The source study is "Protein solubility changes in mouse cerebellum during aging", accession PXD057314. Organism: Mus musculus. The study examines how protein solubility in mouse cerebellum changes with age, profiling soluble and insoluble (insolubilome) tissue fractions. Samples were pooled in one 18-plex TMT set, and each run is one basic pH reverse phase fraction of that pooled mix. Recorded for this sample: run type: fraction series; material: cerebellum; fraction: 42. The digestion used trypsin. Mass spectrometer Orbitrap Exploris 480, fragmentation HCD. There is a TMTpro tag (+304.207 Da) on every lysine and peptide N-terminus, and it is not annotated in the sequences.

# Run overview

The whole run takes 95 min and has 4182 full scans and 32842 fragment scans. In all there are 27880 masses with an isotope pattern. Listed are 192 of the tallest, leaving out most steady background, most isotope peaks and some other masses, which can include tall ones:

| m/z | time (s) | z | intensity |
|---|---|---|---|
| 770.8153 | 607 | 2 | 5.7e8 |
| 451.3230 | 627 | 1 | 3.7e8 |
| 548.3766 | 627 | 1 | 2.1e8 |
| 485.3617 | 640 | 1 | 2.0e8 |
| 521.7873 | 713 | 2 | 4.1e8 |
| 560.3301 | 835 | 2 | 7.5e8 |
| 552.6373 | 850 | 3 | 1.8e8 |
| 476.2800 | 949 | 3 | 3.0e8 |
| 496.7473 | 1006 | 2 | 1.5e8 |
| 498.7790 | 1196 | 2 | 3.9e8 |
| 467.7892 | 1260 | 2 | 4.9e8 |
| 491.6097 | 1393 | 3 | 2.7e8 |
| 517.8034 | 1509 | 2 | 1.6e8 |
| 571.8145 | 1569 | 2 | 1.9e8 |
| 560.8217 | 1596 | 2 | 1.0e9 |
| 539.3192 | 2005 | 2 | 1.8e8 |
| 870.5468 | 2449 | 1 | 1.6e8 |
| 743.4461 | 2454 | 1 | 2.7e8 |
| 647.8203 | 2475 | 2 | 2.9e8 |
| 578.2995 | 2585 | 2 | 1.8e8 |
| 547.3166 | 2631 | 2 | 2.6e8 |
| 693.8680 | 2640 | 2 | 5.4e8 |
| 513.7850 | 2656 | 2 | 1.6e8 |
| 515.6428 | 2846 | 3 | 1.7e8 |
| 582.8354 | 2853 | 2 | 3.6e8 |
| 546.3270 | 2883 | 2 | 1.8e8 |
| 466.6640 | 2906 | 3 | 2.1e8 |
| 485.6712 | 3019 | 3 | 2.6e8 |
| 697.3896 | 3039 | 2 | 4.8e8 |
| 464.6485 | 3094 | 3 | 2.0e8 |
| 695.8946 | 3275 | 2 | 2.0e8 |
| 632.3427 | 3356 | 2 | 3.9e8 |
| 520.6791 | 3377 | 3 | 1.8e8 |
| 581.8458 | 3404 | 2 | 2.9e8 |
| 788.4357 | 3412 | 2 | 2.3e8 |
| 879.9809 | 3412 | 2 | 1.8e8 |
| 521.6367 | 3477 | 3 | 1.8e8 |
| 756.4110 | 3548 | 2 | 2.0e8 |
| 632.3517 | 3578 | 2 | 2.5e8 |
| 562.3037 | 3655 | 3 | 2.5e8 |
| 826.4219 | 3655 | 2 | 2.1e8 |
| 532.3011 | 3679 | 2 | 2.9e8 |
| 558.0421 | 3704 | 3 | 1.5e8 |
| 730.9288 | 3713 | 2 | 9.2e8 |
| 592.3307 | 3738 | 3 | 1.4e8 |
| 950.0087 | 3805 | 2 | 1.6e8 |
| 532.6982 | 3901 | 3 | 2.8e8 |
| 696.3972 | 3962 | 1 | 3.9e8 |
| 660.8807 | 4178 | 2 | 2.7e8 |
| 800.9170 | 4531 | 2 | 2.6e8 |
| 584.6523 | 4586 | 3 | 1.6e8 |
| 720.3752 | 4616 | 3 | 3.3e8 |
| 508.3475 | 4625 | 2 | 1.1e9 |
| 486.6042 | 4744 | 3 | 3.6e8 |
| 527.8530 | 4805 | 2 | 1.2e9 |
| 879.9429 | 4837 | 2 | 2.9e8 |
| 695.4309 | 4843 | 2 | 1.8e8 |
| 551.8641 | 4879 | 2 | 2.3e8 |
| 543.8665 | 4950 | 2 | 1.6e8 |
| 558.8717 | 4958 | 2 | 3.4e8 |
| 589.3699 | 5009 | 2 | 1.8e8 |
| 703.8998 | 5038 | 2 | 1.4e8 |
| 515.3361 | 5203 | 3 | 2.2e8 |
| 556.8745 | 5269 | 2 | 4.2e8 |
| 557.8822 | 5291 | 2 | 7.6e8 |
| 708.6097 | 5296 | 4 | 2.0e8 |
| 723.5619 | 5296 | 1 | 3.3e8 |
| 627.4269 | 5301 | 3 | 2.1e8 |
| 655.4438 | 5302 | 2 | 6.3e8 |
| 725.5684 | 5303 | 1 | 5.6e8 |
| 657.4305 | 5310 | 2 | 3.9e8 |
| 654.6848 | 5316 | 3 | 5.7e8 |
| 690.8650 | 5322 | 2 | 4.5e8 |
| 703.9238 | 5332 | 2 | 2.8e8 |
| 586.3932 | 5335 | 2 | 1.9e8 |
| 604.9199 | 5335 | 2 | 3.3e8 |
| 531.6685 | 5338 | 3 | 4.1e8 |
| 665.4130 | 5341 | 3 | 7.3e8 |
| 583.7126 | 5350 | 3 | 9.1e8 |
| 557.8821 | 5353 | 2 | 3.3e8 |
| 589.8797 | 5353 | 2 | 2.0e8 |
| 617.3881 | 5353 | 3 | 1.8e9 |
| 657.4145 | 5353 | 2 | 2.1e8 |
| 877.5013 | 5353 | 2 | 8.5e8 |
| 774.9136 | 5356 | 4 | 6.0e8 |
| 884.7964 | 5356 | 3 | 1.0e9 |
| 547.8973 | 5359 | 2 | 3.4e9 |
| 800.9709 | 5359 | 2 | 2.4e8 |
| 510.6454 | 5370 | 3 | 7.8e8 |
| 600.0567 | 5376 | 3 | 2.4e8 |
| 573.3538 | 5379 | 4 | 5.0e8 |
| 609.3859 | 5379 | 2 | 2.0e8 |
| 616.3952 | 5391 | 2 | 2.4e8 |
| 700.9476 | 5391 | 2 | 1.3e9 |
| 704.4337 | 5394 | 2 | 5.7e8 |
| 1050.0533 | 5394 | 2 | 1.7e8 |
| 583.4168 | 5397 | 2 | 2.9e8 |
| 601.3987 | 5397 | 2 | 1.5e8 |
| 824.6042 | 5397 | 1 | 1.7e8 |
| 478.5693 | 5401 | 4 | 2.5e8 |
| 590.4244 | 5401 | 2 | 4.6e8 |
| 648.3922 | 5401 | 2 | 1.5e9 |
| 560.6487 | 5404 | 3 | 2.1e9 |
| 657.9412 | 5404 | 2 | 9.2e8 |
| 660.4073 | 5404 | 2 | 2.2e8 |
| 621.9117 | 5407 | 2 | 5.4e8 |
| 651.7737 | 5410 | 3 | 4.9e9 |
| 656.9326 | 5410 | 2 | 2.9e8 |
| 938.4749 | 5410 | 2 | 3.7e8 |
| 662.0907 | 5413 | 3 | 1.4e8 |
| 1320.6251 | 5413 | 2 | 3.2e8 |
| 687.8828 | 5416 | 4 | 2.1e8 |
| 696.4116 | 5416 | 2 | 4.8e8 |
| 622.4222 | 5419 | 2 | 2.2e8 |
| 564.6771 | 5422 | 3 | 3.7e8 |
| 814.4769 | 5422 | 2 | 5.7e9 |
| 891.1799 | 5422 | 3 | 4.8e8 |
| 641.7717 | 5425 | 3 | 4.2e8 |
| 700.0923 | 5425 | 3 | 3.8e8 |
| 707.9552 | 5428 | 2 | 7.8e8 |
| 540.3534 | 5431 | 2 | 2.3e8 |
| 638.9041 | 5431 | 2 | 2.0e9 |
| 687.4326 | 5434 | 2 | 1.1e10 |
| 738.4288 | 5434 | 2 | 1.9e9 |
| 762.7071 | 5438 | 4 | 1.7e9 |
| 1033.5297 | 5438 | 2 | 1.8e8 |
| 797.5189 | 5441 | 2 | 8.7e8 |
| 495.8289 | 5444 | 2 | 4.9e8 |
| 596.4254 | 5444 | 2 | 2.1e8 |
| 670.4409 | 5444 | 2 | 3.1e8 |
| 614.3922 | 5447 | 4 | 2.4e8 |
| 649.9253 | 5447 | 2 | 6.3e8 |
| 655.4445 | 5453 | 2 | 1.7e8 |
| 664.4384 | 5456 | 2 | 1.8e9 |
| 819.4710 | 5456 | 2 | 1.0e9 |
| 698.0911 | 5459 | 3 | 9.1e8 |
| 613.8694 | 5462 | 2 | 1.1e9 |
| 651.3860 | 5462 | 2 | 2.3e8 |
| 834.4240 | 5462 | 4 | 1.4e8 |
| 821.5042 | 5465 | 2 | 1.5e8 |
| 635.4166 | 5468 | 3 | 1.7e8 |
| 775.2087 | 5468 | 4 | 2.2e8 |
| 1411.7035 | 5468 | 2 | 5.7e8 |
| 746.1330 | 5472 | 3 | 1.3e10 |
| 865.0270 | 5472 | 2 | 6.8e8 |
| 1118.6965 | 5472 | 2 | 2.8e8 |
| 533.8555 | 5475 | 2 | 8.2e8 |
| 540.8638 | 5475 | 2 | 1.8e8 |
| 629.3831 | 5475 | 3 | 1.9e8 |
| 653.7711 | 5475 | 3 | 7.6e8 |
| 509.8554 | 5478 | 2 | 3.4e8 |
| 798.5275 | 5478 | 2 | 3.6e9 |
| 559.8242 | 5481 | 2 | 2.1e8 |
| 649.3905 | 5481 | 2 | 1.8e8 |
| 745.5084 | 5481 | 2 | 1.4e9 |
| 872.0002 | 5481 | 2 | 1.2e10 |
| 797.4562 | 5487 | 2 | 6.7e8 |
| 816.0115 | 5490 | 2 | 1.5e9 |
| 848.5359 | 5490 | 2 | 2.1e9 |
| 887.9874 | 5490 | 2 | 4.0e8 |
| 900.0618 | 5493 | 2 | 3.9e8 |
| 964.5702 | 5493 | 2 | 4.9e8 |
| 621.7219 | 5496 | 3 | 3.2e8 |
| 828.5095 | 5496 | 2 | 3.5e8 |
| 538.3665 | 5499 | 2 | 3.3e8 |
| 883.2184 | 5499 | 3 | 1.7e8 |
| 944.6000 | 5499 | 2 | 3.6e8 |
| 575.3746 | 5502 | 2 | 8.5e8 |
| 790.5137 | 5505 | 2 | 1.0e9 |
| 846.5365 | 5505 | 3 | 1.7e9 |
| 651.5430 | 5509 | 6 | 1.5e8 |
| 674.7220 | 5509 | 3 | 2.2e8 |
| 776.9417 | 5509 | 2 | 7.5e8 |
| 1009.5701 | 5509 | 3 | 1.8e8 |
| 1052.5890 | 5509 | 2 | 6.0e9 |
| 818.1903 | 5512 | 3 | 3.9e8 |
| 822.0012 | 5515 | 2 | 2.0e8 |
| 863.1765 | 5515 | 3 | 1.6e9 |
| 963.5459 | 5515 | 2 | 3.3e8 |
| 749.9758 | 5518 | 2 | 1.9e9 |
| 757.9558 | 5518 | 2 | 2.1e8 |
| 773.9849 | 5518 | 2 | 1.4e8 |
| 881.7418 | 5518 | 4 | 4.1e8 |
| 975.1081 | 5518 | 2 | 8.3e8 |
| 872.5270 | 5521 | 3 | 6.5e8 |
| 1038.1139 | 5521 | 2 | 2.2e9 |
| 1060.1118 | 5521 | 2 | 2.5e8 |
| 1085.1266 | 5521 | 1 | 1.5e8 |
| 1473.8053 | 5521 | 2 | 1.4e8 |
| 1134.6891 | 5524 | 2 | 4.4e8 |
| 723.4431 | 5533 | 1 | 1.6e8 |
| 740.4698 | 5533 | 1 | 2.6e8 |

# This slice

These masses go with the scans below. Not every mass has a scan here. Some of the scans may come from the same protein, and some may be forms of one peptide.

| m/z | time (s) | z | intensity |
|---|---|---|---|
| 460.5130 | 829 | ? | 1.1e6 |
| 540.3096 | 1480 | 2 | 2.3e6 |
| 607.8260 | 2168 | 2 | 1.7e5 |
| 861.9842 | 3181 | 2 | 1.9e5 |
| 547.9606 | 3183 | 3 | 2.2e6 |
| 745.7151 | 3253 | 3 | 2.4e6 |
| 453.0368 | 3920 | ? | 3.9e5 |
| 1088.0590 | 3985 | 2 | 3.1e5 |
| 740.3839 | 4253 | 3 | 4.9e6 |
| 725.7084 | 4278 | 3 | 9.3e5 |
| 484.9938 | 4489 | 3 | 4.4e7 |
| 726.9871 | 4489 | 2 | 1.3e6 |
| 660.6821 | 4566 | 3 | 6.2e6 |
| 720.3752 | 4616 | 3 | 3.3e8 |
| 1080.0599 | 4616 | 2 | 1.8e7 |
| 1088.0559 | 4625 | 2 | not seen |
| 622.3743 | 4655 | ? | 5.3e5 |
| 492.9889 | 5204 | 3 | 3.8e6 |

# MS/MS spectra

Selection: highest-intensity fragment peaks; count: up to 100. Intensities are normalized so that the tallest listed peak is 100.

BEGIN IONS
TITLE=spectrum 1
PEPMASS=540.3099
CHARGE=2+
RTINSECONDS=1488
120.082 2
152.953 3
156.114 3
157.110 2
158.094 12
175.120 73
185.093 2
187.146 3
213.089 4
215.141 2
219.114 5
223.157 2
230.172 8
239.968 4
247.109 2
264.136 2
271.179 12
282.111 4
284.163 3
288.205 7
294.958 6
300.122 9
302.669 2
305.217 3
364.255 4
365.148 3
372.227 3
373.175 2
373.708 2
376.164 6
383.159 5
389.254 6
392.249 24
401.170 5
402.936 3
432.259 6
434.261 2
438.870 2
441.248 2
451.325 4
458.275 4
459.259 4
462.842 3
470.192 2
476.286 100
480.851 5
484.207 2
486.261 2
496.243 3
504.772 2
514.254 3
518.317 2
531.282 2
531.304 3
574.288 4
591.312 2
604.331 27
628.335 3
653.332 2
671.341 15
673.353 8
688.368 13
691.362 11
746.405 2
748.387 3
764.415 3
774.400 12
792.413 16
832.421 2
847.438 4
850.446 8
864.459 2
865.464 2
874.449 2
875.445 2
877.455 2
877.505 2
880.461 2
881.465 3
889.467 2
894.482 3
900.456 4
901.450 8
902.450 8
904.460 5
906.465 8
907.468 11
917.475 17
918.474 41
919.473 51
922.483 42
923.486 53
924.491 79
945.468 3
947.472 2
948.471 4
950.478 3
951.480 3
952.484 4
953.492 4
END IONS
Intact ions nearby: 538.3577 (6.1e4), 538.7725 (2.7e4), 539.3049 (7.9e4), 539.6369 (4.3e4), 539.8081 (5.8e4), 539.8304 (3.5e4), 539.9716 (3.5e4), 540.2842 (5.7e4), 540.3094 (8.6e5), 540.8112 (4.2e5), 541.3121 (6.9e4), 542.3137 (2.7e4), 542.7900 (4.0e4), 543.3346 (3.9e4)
Assignments: y1 +R (175.120) | y2 +L (288.205) | y3 +T (389.254) | y4 +S (476.286) | y5 +D (591.312) | y6 +P (688.368) | b1 +S (392.249) | b3 +PD (604.331) | b4 +S (691.362) | b5 +T (792.413) | y1-18 (157.110) | y1-17 (158.094) | y2-17 (271.179) | y3-17 (372.227) | y4-18 (458.275) | y4-17 (459.259) | y5-17 (574.288) | y6-17 (671.341) | b4-18 (673.353) | b5-18 (774.400) | a1 (364.255) | a5 (764.415) | precursor-18^2 (531.304) | int. PD-28 (185.093) | int. TL-28 (187.146) | int. PD (213.089) | int. TL (215.141) | int. PDS-18 (282.111) | int. PDS (300.122) | int. PDST (401.170) | int. PDSTL (514.254) | intact tag (305.217)
Proposed peptide: SPDSTLR (prob. 99%)

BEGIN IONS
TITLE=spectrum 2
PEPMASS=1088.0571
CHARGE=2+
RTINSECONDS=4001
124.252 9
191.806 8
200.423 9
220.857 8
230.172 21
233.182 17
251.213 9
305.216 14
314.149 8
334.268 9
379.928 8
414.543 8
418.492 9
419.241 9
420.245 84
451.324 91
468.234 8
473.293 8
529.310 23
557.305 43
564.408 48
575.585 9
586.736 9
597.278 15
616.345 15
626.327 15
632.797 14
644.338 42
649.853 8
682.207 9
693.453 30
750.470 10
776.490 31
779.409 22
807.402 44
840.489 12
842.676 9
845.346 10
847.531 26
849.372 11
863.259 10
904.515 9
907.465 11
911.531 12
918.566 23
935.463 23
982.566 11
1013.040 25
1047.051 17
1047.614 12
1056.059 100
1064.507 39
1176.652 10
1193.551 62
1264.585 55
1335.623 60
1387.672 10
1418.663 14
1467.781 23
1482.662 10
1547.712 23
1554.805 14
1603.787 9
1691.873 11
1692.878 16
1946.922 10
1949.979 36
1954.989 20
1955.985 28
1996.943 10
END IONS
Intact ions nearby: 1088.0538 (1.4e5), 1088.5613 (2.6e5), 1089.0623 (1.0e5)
Assignments: y1 +K (451.324) | y2 +L (564.408) | y3 +E (693.453) | y4 +M[Oxidation] (840.489) | y5 +A (911.531) | y6 +A (982.566) | b1 +D (420.245) | b2 +H (557.305) | b3 +S (644.338) | b4 +Y (807.402) | b5 +Q (935.463) | b6 +E (1064.507) | b7 +E (1193.551) | b7^2 (597.278) | b8 +A (1264.585) | b8^2 (632.797) | b9 +A (1335.623) | b10 +M[Oxidation] (1482.662) | y4-64 (776.490) | y5-64 (847.531) | y6-64 (918.566) | y7-64 (1047.614) | y8-64 (1176.652) | y10-64 (1467.781) | y11-64 (1554.805) | y12-64 (1691.873) | b3-18 (626.327) | b10-64 (1418.663) | b11-64 (1547.712) | a2 (529.310) | a3 (616.345) | a4 (779.409) | a5 (907.465) | precursor-64^2 (1056.059) | intact tag (305.216) | y12-64 13C (1692.878)
Proposed peptide: DHSYQEEAAM[Oxidation]ELK (prob. 99%)

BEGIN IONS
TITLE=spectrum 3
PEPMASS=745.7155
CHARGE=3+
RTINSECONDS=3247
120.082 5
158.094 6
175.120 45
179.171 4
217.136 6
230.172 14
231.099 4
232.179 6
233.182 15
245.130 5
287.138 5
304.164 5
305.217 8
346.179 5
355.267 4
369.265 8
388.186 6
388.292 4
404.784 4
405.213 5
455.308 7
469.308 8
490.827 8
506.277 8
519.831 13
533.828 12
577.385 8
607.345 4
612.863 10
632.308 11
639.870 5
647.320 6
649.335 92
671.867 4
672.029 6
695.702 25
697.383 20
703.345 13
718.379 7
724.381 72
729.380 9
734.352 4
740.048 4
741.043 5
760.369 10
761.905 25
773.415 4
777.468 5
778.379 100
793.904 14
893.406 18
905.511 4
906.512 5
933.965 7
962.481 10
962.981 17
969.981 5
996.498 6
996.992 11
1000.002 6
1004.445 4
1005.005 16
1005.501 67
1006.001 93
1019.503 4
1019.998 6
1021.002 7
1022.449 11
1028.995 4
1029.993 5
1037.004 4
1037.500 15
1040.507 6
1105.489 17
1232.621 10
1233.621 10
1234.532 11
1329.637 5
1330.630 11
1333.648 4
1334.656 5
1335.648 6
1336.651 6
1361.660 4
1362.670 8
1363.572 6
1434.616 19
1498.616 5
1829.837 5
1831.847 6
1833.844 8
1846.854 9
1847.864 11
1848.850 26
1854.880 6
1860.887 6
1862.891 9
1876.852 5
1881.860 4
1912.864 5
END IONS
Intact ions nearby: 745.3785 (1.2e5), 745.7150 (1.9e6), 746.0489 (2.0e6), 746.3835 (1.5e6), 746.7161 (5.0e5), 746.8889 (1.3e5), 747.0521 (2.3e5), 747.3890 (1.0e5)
Assignments: y1 +R (175.120) | y2 +E (304.164) | y3 +T (405.213) | y5 +PF (649.335) | y6 +E (778.379) | y7 +D (893.406) | y8 +E (1022.449) | y12 (1498.616) | b1^2 +K (369.265) | b2^2 +A (404.784) | b3^2 +E (469.308) | b4^2 +E (533.828) | b5^2 +M[Oxidation] (607.345) | b6^2 +E (671.867) | b7^2 +D (729.380) | b8^2 +E (793.904) | y1-17 (158.094) | y2-17 (287.138) | y3-17 (388.186) | y5-17 (632.308) | y6-18 (760.369) | y8-18 (1004.445) | y9-64 (1105.489) | y10-64 (1234.532) | y11-64 (1363.572) | y12-64 (1434.616) | precursor-64^3 (724.381) | int. PFT (346.179) | Imm-F (120.082) | intact tag (305.217)
Proposed peptide: KAEEM[Oxidation]EDEPFTER (prob. 99%)

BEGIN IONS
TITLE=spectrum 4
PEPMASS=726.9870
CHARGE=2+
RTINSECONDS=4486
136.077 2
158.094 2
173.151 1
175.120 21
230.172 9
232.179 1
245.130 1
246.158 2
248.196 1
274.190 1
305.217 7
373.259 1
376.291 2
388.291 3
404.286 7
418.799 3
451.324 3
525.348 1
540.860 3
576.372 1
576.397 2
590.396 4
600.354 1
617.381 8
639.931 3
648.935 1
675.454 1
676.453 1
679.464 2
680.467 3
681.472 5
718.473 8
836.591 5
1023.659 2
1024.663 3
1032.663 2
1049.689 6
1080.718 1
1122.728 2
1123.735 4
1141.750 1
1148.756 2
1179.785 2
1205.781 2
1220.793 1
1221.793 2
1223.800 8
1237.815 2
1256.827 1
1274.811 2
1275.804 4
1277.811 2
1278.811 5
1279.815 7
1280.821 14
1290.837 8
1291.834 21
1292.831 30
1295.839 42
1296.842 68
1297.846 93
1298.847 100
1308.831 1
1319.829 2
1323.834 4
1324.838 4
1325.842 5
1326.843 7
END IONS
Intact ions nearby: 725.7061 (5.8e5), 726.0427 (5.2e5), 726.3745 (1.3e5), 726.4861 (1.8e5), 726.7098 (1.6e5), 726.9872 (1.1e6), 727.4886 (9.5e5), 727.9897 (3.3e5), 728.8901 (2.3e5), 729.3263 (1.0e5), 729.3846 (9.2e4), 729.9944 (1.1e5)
Assignments: y1 +R (175.120) | y2 +V (274.190) | y3 +V (373.259) | y5 +PF (617.381) | y6 +K (1049.689) | y6^2 (525.348) | b1 +V (404.286) | b2 +K (836.591) | b4 +PF (1080.718) | b4^2 (540.860) | b5 +V (1179.785) | b5^2 (590.396) | b6^2 +V (639.931) | y1-17 (158.094) | y5-17 (600.354) | y6-17 (1032.663) | a1 (376.291) | precursor-17^2 (718.473) | intact tag (305.217)
Proposed peptide: VKPFVVR (prob. 90%)

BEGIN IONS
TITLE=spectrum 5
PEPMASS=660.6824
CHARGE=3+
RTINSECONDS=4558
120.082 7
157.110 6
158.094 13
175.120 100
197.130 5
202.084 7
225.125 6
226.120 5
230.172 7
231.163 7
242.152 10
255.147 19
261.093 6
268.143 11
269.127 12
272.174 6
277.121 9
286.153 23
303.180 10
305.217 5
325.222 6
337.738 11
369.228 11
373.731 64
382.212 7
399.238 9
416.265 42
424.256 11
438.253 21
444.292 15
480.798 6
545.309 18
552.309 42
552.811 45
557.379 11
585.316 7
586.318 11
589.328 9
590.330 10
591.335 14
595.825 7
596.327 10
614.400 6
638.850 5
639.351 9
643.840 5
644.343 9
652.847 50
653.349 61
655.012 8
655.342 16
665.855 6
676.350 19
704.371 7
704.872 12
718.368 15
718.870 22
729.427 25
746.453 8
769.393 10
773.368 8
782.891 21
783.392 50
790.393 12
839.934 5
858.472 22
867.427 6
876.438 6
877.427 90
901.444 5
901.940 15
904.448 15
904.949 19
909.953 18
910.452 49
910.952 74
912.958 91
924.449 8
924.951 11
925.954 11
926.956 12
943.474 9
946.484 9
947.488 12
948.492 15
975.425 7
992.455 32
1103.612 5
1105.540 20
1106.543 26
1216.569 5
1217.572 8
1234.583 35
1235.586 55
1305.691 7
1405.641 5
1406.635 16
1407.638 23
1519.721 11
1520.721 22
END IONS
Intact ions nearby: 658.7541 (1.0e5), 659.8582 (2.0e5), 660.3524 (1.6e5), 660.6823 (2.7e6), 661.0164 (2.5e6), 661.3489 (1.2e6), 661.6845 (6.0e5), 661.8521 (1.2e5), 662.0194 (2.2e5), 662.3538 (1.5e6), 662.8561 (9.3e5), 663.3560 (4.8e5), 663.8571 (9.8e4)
Assignments: y1 +R (175.120) | y2 +Q (303.180) | y3 +L (416.265) | y4 +E (545.309) | y5 +M (676.350) | y6 +N (790.393) | y7 +S (877.427) | y8 +D (992.455) | y9 +L (1105.540) | y10 +E (1234.583) | y12 +GD (1406.635) | y13 +I (1519.721) | b1^2 +R (231.163) | b4 +IGD (746.453) | b4^2 (373.731) | b5^2 +E (438.253) | b7 +LD (1103.612) | b7^2 (552.309) | b8^2 +S (595.825) | b9^2 +N (652.847) | b10^2 +M (718.368) | b11^2 +E (782.891) | y1-18 (157.110) | y1-17 (158.094) | y2-17 (286.153) | y3-17 (399.238) | y6-17 (773.368) | y8-17 (975.425) | y10-18 (1216.569) | b2-17 (557.379) | b3-17 (614.400) | b4-17 (729.427) | b5-17 (858.472) | b9-18^2 (643.840) | precursor-17^3 (655.012) | int. SN (202.084) | int. LQ (242.152) | int. ME (261.093) | intact tag (305.217) | b7^2 13C (552.811) | b8^2 13C (596.327) | b9^2 13C (653.349) | precursor-17^3 13C (655.342) | b10^2 13C (718.870) | y9 13C (1106.543) | y12 13C (1407.638)
Proposed peptide: RIGDELDSNMELQR (prob. 99%)

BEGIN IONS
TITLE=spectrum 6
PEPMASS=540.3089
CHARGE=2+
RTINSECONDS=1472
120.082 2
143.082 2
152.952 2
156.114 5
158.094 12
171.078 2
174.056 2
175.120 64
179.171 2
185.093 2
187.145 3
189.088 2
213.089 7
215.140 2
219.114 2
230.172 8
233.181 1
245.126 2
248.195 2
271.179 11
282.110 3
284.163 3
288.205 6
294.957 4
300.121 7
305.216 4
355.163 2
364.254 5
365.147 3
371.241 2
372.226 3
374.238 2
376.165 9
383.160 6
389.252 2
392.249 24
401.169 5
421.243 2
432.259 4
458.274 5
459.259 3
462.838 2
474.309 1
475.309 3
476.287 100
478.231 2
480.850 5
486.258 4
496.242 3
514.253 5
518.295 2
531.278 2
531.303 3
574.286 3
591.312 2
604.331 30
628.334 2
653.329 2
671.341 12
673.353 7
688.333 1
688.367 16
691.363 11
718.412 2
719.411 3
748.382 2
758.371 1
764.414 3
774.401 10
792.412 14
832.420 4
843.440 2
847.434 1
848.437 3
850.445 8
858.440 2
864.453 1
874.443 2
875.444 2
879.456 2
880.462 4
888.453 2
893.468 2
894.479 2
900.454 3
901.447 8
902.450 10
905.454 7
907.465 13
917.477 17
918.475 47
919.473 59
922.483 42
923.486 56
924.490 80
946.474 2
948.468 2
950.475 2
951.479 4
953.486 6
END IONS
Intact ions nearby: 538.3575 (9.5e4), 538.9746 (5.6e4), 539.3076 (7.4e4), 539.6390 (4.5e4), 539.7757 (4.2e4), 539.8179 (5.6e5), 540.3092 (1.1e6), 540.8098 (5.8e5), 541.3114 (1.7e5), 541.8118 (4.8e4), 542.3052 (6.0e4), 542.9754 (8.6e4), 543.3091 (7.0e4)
The same precursor as scan 1 and at about the same time. Recurring here: scan 1's b4, b5, y1, y2, y3, y4, y5 and y6.
Assignments: y1 +R (175.120) | y2 +L (288.205) | y3 +T (389.252) | y4 +S (476.287) | y5 +D (591.312) | y6 +P (688.367) | b1 +S (392.249) | b3 +PD (604.331) | b4 +S (691.363) | b5 +T (792.412) | y1-17 (158.094) | y2-17 (271.179) | y3-18 (371.241) | y3-17 (372.226) | y4-18 (458.274) | y4-17 (459.259) | y5-17 (574.286) | y6-17 (671.341) | b4-18 (673.353) | b5-18 (774.401) | a1 (364.254) | a5 (764.414) | precursor-18^2 (531.303) | int. PDS-18 (282.110) | int. PDS (300.121) | int. PDST (401.169) | int. PDSTL (514.253) | intact tag (305.216)
Proposed peptide: SPDSTLR (prob. 99%)

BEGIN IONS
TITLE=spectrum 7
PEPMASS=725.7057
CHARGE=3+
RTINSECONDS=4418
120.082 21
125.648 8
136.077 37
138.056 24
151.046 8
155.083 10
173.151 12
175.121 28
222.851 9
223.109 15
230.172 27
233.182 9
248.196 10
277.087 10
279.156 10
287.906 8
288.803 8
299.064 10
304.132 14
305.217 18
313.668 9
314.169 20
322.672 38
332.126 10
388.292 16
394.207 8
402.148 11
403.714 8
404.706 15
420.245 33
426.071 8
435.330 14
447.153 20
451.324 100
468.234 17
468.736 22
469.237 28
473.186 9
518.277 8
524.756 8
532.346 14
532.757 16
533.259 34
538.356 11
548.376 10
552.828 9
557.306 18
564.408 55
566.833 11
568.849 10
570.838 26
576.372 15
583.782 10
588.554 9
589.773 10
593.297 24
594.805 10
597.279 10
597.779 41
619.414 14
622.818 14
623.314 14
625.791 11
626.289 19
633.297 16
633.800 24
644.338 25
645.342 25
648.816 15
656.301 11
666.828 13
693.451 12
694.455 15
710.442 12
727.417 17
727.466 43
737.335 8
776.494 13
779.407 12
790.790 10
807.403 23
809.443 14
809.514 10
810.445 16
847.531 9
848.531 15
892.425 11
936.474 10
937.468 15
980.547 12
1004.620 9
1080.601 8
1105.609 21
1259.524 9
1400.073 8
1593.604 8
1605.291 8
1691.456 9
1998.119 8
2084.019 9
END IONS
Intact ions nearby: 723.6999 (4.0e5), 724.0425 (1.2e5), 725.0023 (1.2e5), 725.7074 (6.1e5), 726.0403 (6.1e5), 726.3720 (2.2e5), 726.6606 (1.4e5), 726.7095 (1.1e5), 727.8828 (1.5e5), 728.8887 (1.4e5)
The same neutral mass as scan 2, in a different charge state, but 7 min later. Shared peaks include that scan's b1, b2, b3, b4, b7^2, y1, y2 and y3.
Assignments: y1 +K (451.324) | y2 +L (564.408) | y3 +E (693.451) | b1 +D (420.245) | b2 +H (557.306) | b2^2 (279.156) | b3 +S (644.338) | b3^2 (322.672) | b4 +Y (807.403) | b5^2 +Q (468.234) | b6^2 +E (532.757) | b7^2 +E (597.279) | y4-64 (776.494) | y5-64 (847.531) | b3-18^2 (313.668) | a4 (779.407) | Imm-Y (136.077) | intact tag (305.217)
Proposed peptide: DHSYQEEAAM[Oxidation]ELK (prob. 99%)

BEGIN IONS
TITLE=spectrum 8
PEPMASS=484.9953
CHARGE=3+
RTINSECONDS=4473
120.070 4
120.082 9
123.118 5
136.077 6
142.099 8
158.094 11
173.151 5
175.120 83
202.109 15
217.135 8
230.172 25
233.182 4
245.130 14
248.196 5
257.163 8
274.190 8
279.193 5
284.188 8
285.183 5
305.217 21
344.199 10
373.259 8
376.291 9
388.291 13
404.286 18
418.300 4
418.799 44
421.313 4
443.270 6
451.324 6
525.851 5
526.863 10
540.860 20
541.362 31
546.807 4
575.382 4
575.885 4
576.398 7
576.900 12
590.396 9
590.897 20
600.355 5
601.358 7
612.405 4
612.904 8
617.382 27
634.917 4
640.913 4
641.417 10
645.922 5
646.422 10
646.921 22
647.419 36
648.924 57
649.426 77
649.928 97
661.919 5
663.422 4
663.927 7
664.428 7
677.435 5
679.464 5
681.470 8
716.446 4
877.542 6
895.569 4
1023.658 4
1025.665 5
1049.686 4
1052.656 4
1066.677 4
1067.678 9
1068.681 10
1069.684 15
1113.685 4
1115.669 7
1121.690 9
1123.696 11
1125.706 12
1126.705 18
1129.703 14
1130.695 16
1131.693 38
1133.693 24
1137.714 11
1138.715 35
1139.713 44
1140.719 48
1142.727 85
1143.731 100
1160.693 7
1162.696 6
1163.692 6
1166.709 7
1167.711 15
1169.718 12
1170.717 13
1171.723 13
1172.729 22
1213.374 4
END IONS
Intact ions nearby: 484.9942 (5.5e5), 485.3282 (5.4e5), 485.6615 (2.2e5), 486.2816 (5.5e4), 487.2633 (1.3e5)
The same neutral mass as scan 4, in a different charge state and at about the same time. Shared peaks include that scan's b1, b4^2, b5^2, y1, y2, y3, y5 and y6.
Assignments: y1 +R (175.120) | y2 +V (274.190) | y3 +V (373.259) | y5 +PF (617.382) | y6 +K (1049.686) | b1 +V (404.286) | b2^2 +K (418.799) | b4^2 +PF (540.860) | b5^2 +V (590.396) | y1-17 (158.094) | y2-17 (257.163) | y5-17 (600.355) | a1 (376.291) | Imm-F (120.082) | intact tag (305.217)
Proposed peptide: VKPFVVR (prob. 99%)

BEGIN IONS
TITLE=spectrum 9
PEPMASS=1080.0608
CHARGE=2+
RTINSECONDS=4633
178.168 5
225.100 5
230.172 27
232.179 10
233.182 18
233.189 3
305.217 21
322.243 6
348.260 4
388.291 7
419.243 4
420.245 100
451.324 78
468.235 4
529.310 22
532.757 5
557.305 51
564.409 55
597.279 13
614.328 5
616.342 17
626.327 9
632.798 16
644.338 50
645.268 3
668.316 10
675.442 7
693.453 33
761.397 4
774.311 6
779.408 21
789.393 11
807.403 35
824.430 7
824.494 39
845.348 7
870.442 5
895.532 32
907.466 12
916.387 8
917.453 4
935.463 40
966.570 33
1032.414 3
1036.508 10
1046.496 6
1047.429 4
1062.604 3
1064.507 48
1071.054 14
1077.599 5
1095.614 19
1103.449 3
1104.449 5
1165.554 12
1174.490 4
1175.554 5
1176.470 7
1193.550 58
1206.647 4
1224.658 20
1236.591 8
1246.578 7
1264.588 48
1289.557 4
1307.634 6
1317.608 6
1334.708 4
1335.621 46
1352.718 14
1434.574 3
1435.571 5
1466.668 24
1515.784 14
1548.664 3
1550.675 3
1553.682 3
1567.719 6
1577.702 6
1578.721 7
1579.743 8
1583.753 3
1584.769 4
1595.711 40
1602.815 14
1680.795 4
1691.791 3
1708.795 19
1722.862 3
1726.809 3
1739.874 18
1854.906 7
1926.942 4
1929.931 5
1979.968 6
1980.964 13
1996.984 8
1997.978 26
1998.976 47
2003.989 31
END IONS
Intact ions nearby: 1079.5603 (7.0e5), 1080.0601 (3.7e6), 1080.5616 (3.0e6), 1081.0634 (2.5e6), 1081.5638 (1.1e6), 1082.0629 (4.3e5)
Against scan 7, this peptide measures about 15.99 Da lighter. The peaks in common include that scan's b2, b3, b4, b6^2, b7^2, y1, y2 and y3.
Assignments: y1 +K (451.324) | y2 +L (564.409) | y3 +E (693.453) | y4 +M (824.494) | y5 +A (895.532) | y6 +A (966.570) | y7 +E (1095.614) | y8 +E (1224.658) | y9 +Q (1352.718) | y10 +Y (1515.784) | y11 +S (1602.815) | y12 +H (1739.874) | y12^2 (870.442) | b1 +D (420.245) | b2 +H (557.305) | b3 +S (644.338) | b4 +Y (807.403) | b5 +Q (935.463) | b6 +E (1064.507) | b6^2 (532.757) | b7 +E (1193.550) | b7^2 (597.279) | b8 +A (1264.588) | b8^2 (632.798) | b9 +A (1335.621) | b9^2 (668.316) | b10 +M (1466.668) | b11 +E (1595.711) | b12 +L (1708.795) | y3-18 (675.442) | y7-18 (1077.599) | y8-18 (1206.647) | y9-18 (1334.708) | y12-17 (1722.862) | b3-18 (626.327) | b4-18 (789.393) | b5-18 (917.453) | b6-18 (1046.496) | b8-18 (1246.578) | b9-18 (1317.608) | b11-18 (1577.702) | a2 (529.310) | a3 (616.342) | a4 (779.408) | a5 (907.466) | a6 (1036.508) | a7 (1165.554) | a8 (1236.591) | a9 (1307.634) | a11 (1567.719) | a12 (1680.795) | precursor-18^2 (1071.054) | int. HS (225.100) | intact tag (305.217)
Proposed peptide: DHSYQEEAAMELK (prob. 99%)

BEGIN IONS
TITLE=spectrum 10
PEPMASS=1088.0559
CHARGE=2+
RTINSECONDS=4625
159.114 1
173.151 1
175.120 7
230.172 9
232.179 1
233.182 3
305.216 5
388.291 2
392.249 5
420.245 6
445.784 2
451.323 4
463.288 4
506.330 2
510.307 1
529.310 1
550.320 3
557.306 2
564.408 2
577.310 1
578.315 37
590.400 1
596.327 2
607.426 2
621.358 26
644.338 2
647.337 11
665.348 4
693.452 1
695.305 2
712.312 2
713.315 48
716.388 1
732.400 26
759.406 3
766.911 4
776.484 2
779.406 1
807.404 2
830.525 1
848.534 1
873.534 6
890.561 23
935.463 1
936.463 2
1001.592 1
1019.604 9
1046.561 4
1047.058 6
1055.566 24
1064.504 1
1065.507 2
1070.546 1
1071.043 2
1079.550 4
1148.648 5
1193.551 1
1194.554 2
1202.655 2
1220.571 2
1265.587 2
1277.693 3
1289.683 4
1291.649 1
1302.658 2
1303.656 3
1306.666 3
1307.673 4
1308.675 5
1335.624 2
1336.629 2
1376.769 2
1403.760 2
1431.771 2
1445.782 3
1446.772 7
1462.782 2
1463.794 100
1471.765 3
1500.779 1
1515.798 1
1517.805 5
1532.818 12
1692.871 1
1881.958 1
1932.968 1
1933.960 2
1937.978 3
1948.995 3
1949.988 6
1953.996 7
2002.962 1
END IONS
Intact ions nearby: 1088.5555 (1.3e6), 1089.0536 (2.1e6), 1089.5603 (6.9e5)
The same neutral mass as scan 7, at another charge, but 3 min later. The peaks in common include scan 7's b1, b2, b3, b4, y1, y2 and y3.
Assignments: y1 +K (451.323) | y2 +L (564.408) | y3 +E (693.452) | b1 +D (420.245) | b2 +H (557.306) | b3 +S (644.338) | b4 +Y (807.404) | b5 +Q (935.463) | b6 +E (1064.504) | b7 +E (1193.551) | b9 +AA (1335.624) | a1 (392.249) | a2 (529.310) | a4 (779.406) | precursor-17^2 (1079.550) | intact tag (305.216) | b6 13C (1065.507) | b9 13C (1336.629)
Proposed peptide: DHSYQEEAAM[Oxidation]ELK (prob. 90%)

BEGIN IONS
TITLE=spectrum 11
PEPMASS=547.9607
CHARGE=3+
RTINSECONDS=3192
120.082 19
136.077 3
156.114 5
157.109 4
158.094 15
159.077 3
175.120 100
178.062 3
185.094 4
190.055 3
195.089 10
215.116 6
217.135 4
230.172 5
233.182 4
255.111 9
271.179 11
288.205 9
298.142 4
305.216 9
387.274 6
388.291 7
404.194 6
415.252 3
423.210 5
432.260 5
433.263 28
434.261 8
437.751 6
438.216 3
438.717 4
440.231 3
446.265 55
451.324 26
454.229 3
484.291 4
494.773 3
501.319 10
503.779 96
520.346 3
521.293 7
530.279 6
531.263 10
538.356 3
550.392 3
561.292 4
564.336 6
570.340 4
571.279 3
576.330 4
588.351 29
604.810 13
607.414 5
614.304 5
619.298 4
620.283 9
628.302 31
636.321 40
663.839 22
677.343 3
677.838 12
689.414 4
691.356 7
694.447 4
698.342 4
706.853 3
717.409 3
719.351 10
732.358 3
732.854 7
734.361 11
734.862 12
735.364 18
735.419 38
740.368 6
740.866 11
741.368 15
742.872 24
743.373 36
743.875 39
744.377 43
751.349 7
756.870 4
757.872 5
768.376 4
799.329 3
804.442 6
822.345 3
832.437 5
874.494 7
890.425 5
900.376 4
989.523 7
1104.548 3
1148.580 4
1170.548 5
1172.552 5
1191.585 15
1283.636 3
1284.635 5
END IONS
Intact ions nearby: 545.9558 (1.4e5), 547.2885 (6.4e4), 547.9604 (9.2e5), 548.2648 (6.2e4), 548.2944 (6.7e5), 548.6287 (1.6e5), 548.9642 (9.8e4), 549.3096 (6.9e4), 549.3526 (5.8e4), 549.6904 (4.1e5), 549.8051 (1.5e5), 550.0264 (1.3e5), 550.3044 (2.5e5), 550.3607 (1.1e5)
Assignments: y1 +R (175.120) | y2 +I (288.205) | y3 +V (387.274) | y4 +N (501.319) | y5 +S (588.351) | y6 +F (735.419) | y7^2 +R (446.265) | y8^2 +D (503.779) | y9^2 +D (561.292) | y10^2 +S (604.810) | b1 +E (434.261) | b2 +S (521.293) | b3 +D (636.321) | b4 +D (751.349) | b5^2 +R (454.229) | b7^2 +FS (571.279) | b8^2 +N (628.302) | b9^2 +V (677.838) | y1-18 (157.109) | y1-17 (158.094) | y2-17 (271.179) | y4-17 (484.291) | y5-18 (570.340) | y6-18 (717.409) | y7-17 (874.494) | y7-17^2 (437.751) | y8-17 (989.523) | y8-18^2 (494.773) | y9-17 (1104.548) | y10-17 (1191.585) | b5-17 (890.425) | b8-18^2 (619.298) | Imm-F (120.082) | intact tag (305.216)
Proposed peptide: ESDDRFSNVIR (prob. 99%)

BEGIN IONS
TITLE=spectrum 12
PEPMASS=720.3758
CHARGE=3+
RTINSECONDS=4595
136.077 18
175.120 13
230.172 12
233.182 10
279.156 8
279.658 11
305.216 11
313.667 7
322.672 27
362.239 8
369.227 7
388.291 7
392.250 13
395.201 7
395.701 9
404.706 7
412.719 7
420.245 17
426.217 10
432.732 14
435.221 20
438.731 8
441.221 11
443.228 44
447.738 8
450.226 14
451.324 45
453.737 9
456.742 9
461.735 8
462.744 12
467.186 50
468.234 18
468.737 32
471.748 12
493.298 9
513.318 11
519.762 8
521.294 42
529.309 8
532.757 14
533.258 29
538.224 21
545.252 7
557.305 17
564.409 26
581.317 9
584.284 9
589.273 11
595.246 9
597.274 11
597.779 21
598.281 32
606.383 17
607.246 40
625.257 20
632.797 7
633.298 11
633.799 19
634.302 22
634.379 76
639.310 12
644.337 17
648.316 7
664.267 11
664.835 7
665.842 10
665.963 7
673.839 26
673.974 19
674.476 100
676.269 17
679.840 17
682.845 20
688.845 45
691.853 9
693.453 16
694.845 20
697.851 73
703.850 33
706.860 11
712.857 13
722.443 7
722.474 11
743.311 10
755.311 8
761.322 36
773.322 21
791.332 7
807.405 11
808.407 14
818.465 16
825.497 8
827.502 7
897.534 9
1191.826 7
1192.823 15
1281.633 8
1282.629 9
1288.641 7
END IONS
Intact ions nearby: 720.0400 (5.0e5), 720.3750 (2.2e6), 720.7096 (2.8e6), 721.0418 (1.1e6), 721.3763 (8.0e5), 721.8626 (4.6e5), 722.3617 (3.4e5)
Same neutral mass as scan 9, in a different charge state. The peaks in common include scan 9's b3, b4, b6^2, b7^2, b8^2, y1, y2 and y3.
Assignments: y1 +K (451.324) | y2 +L (564.409) | y3 +E (693.453) | b1 +D (420.245) | b2 +H (557.305) | b2^2 (279.156) | b3 +S (644.337) | b3^2 (322.672) | b4 +Y (807.405) | b5^2 +Q (468.234) | b6^2 +E (532.757) | b7^2 +E (597.274) | b8^2 +A (632.797) | b3-18^2 (313.667) | b4-18^2 (395.201) | a1 (392.250) | a2 (529.309) | Imm-Y (136.077) | intact tag (305.216) | b8^2 13C (633.298)
Proposed peptide: DHSYQEEAAMELK (prob. 99%)

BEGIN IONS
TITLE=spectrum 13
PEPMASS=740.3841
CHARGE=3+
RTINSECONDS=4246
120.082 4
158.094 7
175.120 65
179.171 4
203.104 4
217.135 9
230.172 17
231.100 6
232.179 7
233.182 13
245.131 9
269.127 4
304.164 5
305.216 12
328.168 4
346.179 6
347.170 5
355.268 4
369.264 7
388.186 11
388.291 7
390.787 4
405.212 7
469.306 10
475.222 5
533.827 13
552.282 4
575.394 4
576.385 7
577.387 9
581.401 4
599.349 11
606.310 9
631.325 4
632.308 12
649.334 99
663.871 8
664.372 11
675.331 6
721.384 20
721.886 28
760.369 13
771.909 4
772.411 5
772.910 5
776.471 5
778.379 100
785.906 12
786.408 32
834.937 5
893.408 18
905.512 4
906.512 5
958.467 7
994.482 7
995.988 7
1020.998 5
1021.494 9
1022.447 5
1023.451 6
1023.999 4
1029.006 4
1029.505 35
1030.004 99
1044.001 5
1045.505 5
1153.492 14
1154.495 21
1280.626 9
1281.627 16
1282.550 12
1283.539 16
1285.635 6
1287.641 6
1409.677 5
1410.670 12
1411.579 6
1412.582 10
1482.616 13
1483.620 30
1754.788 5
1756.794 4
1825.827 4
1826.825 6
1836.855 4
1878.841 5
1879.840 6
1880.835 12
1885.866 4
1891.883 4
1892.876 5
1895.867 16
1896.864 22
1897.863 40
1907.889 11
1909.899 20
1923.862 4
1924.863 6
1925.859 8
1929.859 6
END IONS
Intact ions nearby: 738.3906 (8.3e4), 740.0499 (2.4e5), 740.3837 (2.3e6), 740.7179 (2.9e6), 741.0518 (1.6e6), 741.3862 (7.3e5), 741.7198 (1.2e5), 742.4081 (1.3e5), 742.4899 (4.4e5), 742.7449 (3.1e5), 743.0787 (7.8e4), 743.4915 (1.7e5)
Relative to scan 3, the neutral mass is about 15.99 Da lighter. Recurring here: scan 3's b4^2, y1, y2, y3, y5, y6, y7 and y8. Moved by the same mass, divided by the ion's charge: scan 3's b5^2 to 599.349, b6^2 to 663.871, b7^2 to 721.384, b8^2 to 785.906, y12 to 1482.616.
Assignments: y1 +R (175.120) | y2 +E (304.164) | y3 +T (405.212) | y4 +F (552.282) | y5 +P (649.334) | y6 +E (778.379) | y7 +D (893.408) | y8 +E (1022.447) | y9 +M (1153.492) | y11 +EE (1411.579) | y12 +A (1482.616) | b1^2 +K (369.264) | b3^2 +AE (469.306) | b4^2 +E (533.827) | b5^2 +M (599.349) | b6^2 +E (663.871) | b7^2 +D (721.384) | b8^2 +E (785.906) | y1-17 (158.094) | y3-17 (388.186) | y5-18 (631.325) | y5-17 (632.308) | y6-18 (760.369) | int. PFT-18 (328.168) | int. PFT (346.179) | int. EPFT (475.222) | Imm-F (120.082) | intact tag (305.216) | b6^2 13C (664.372) | b7^2 13C (721.886)
Proposed peptide: KAEEMEDEPFTER (prob. 99%)

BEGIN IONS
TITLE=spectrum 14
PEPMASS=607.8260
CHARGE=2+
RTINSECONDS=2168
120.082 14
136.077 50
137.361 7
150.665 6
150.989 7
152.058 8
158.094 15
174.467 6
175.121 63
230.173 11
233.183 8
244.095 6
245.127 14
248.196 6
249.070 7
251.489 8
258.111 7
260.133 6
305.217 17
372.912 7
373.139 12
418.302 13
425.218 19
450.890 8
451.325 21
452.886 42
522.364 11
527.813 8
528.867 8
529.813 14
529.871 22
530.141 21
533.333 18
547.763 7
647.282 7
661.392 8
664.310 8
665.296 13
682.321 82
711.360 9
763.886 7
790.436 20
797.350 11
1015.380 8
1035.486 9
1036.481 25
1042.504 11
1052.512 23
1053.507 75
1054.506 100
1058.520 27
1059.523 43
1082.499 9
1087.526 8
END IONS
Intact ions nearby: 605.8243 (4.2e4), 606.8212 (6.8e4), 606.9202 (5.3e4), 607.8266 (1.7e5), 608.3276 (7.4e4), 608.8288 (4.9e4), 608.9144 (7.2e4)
Assignments: y1 +R (175.121) | y3 +YS (425.218) | y5 +QE (682.321) | y6 +D (797.350) | b1 +I (418.302) | b2 +D (533.333) | b3 +Q (661.392) | b4 +E (790.436) | y1-17 (158.094) | y2-17 (245.127) | y5-18 (664.310) | y5-17 (665.296) | int. DQE (373.139) | Imm-Y (136.077) | intact tag (305.217)
Proposed peptide: IDQEYSR (prob. 99%)

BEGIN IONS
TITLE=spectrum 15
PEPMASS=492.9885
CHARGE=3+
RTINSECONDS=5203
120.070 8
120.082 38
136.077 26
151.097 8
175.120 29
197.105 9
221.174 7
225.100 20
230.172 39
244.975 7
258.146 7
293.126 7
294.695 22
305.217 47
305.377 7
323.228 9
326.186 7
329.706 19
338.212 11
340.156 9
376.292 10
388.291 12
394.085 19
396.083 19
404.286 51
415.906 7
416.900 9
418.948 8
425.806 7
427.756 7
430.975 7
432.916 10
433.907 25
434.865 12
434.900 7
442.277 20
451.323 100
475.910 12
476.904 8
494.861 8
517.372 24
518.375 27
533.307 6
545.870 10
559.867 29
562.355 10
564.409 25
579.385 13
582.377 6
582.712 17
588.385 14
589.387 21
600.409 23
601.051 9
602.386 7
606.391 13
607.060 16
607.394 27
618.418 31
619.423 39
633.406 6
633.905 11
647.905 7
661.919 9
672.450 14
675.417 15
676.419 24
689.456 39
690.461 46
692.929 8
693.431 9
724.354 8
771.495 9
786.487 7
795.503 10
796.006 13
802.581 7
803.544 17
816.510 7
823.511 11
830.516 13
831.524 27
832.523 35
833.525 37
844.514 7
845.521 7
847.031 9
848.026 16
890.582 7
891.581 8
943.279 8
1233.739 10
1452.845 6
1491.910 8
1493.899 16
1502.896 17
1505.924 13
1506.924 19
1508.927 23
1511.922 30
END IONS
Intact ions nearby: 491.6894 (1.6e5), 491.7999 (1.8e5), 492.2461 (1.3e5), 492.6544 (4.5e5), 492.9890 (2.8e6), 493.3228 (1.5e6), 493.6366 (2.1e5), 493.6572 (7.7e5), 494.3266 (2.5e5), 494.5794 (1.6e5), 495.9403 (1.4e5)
Assignments: y1 +K (451.323) | y2 +H (588.385) | y2^2 (294.695) | y3 +S (675.417) | y3^2 (338.212) | b1 +V (404.286) | b2 +L (517.372) | b3 +T (618.418) | b4 +A (689.456) | b3-18 (600.409) | a1 (376.292) | intact tag (305.217)
Proposed peptide: VLTALSHK (prob. 99%)

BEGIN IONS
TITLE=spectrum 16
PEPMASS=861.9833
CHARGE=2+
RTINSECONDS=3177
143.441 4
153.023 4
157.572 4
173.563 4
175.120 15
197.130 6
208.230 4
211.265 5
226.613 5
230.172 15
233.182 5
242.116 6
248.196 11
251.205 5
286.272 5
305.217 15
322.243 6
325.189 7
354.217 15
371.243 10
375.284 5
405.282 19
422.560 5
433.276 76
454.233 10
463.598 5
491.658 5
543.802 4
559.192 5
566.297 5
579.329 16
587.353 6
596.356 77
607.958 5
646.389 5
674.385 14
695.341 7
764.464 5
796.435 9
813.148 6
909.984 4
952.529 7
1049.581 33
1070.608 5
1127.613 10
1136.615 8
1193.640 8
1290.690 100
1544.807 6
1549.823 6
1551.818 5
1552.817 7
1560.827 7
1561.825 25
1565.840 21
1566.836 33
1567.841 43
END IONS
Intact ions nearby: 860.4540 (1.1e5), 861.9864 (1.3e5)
Assignments: y1 +R (175.120) | y3 +PV (371.243) | y6 +PGA (596.356) | y8 +AE (796.435) | y10 +GV (952.529) | y11 +P (1049.581) | y12 +S (1136.615) | y13 +G (1193.640) | y14 +P (1290.690) | b1 +Q (433.276) | b3 +PG (587.353) | b4 +S (674.385) | b9 (1127.613) | y3-17 (354.217) | y6-17 (579.329) | a1 (405.282) | a4 (646.389) | int. PV (197.130) | int. PGS (242.116) | int. PGVA (325.189) | int. PGVAE (454.233) | intact tag (305.217)
Proposed peptide: QPGSPGVAEPGAPVR (prob. 99%)

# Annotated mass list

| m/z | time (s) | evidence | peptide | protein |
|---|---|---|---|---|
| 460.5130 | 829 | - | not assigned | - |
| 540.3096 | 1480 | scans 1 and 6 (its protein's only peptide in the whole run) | SPDSTLR | Mgrn1 (rests on one peptide) |
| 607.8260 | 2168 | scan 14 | IDQEYSR | Dlg5 |
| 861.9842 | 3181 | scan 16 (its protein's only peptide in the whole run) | QPGSPGVAEPGAPVR | Slc35a3 (rests on one peptide) |
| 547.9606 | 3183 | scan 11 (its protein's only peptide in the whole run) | ESDDRFSNVIR | Fry (rests on one peptide) |
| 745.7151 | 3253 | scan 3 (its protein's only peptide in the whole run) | KAEEM[Oxidation]EDEPFTER | Thrap3 (rests on one peptide) |
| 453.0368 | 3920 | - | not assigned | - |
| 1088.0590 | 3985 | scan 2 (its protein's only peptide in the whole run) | DHSYQEEAAM[Oxidation]ELK | Mog (rests on one peptide) |
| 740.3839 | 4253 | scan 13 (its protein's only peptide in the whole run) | KAEEMEDEPFTER | Thrap3 (rests on one peptide) |
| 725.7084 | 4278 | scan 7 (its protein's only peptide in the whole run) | DHSYQEEAAM[Oxidation]ELK | Mog (rests on one peptide) |
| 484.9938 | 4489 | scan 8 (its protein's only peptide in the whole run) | VKPFVVR | Hyou1 (rests on one peptide) |
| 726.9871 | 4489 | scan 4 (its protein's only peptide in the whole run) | VKPFVVR | Hyou1 (rests on one peptide) |
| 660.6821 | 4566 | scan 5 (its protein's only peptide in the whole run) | RIGDELDSNMELQR | Bax (rests on one peptide) |
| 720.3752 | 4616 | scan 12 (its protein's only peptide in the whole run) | DHSYQEEAAMELK | Mog (rests on one peptide) |
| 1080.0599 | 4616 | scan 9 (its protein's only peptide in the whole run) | DHSYQEEAAMELK | Mog (rests on one peptide) |
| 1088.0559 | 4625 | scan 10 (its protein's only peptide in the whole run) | DHSYQEEAAM[Oxidation]ELK | Mog (rests on one peptide) |
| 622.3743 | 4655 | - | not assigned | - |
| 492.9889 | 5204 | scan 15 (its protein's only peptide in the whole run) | VLTALSHK | Sh2d3c (rests on one peptide) |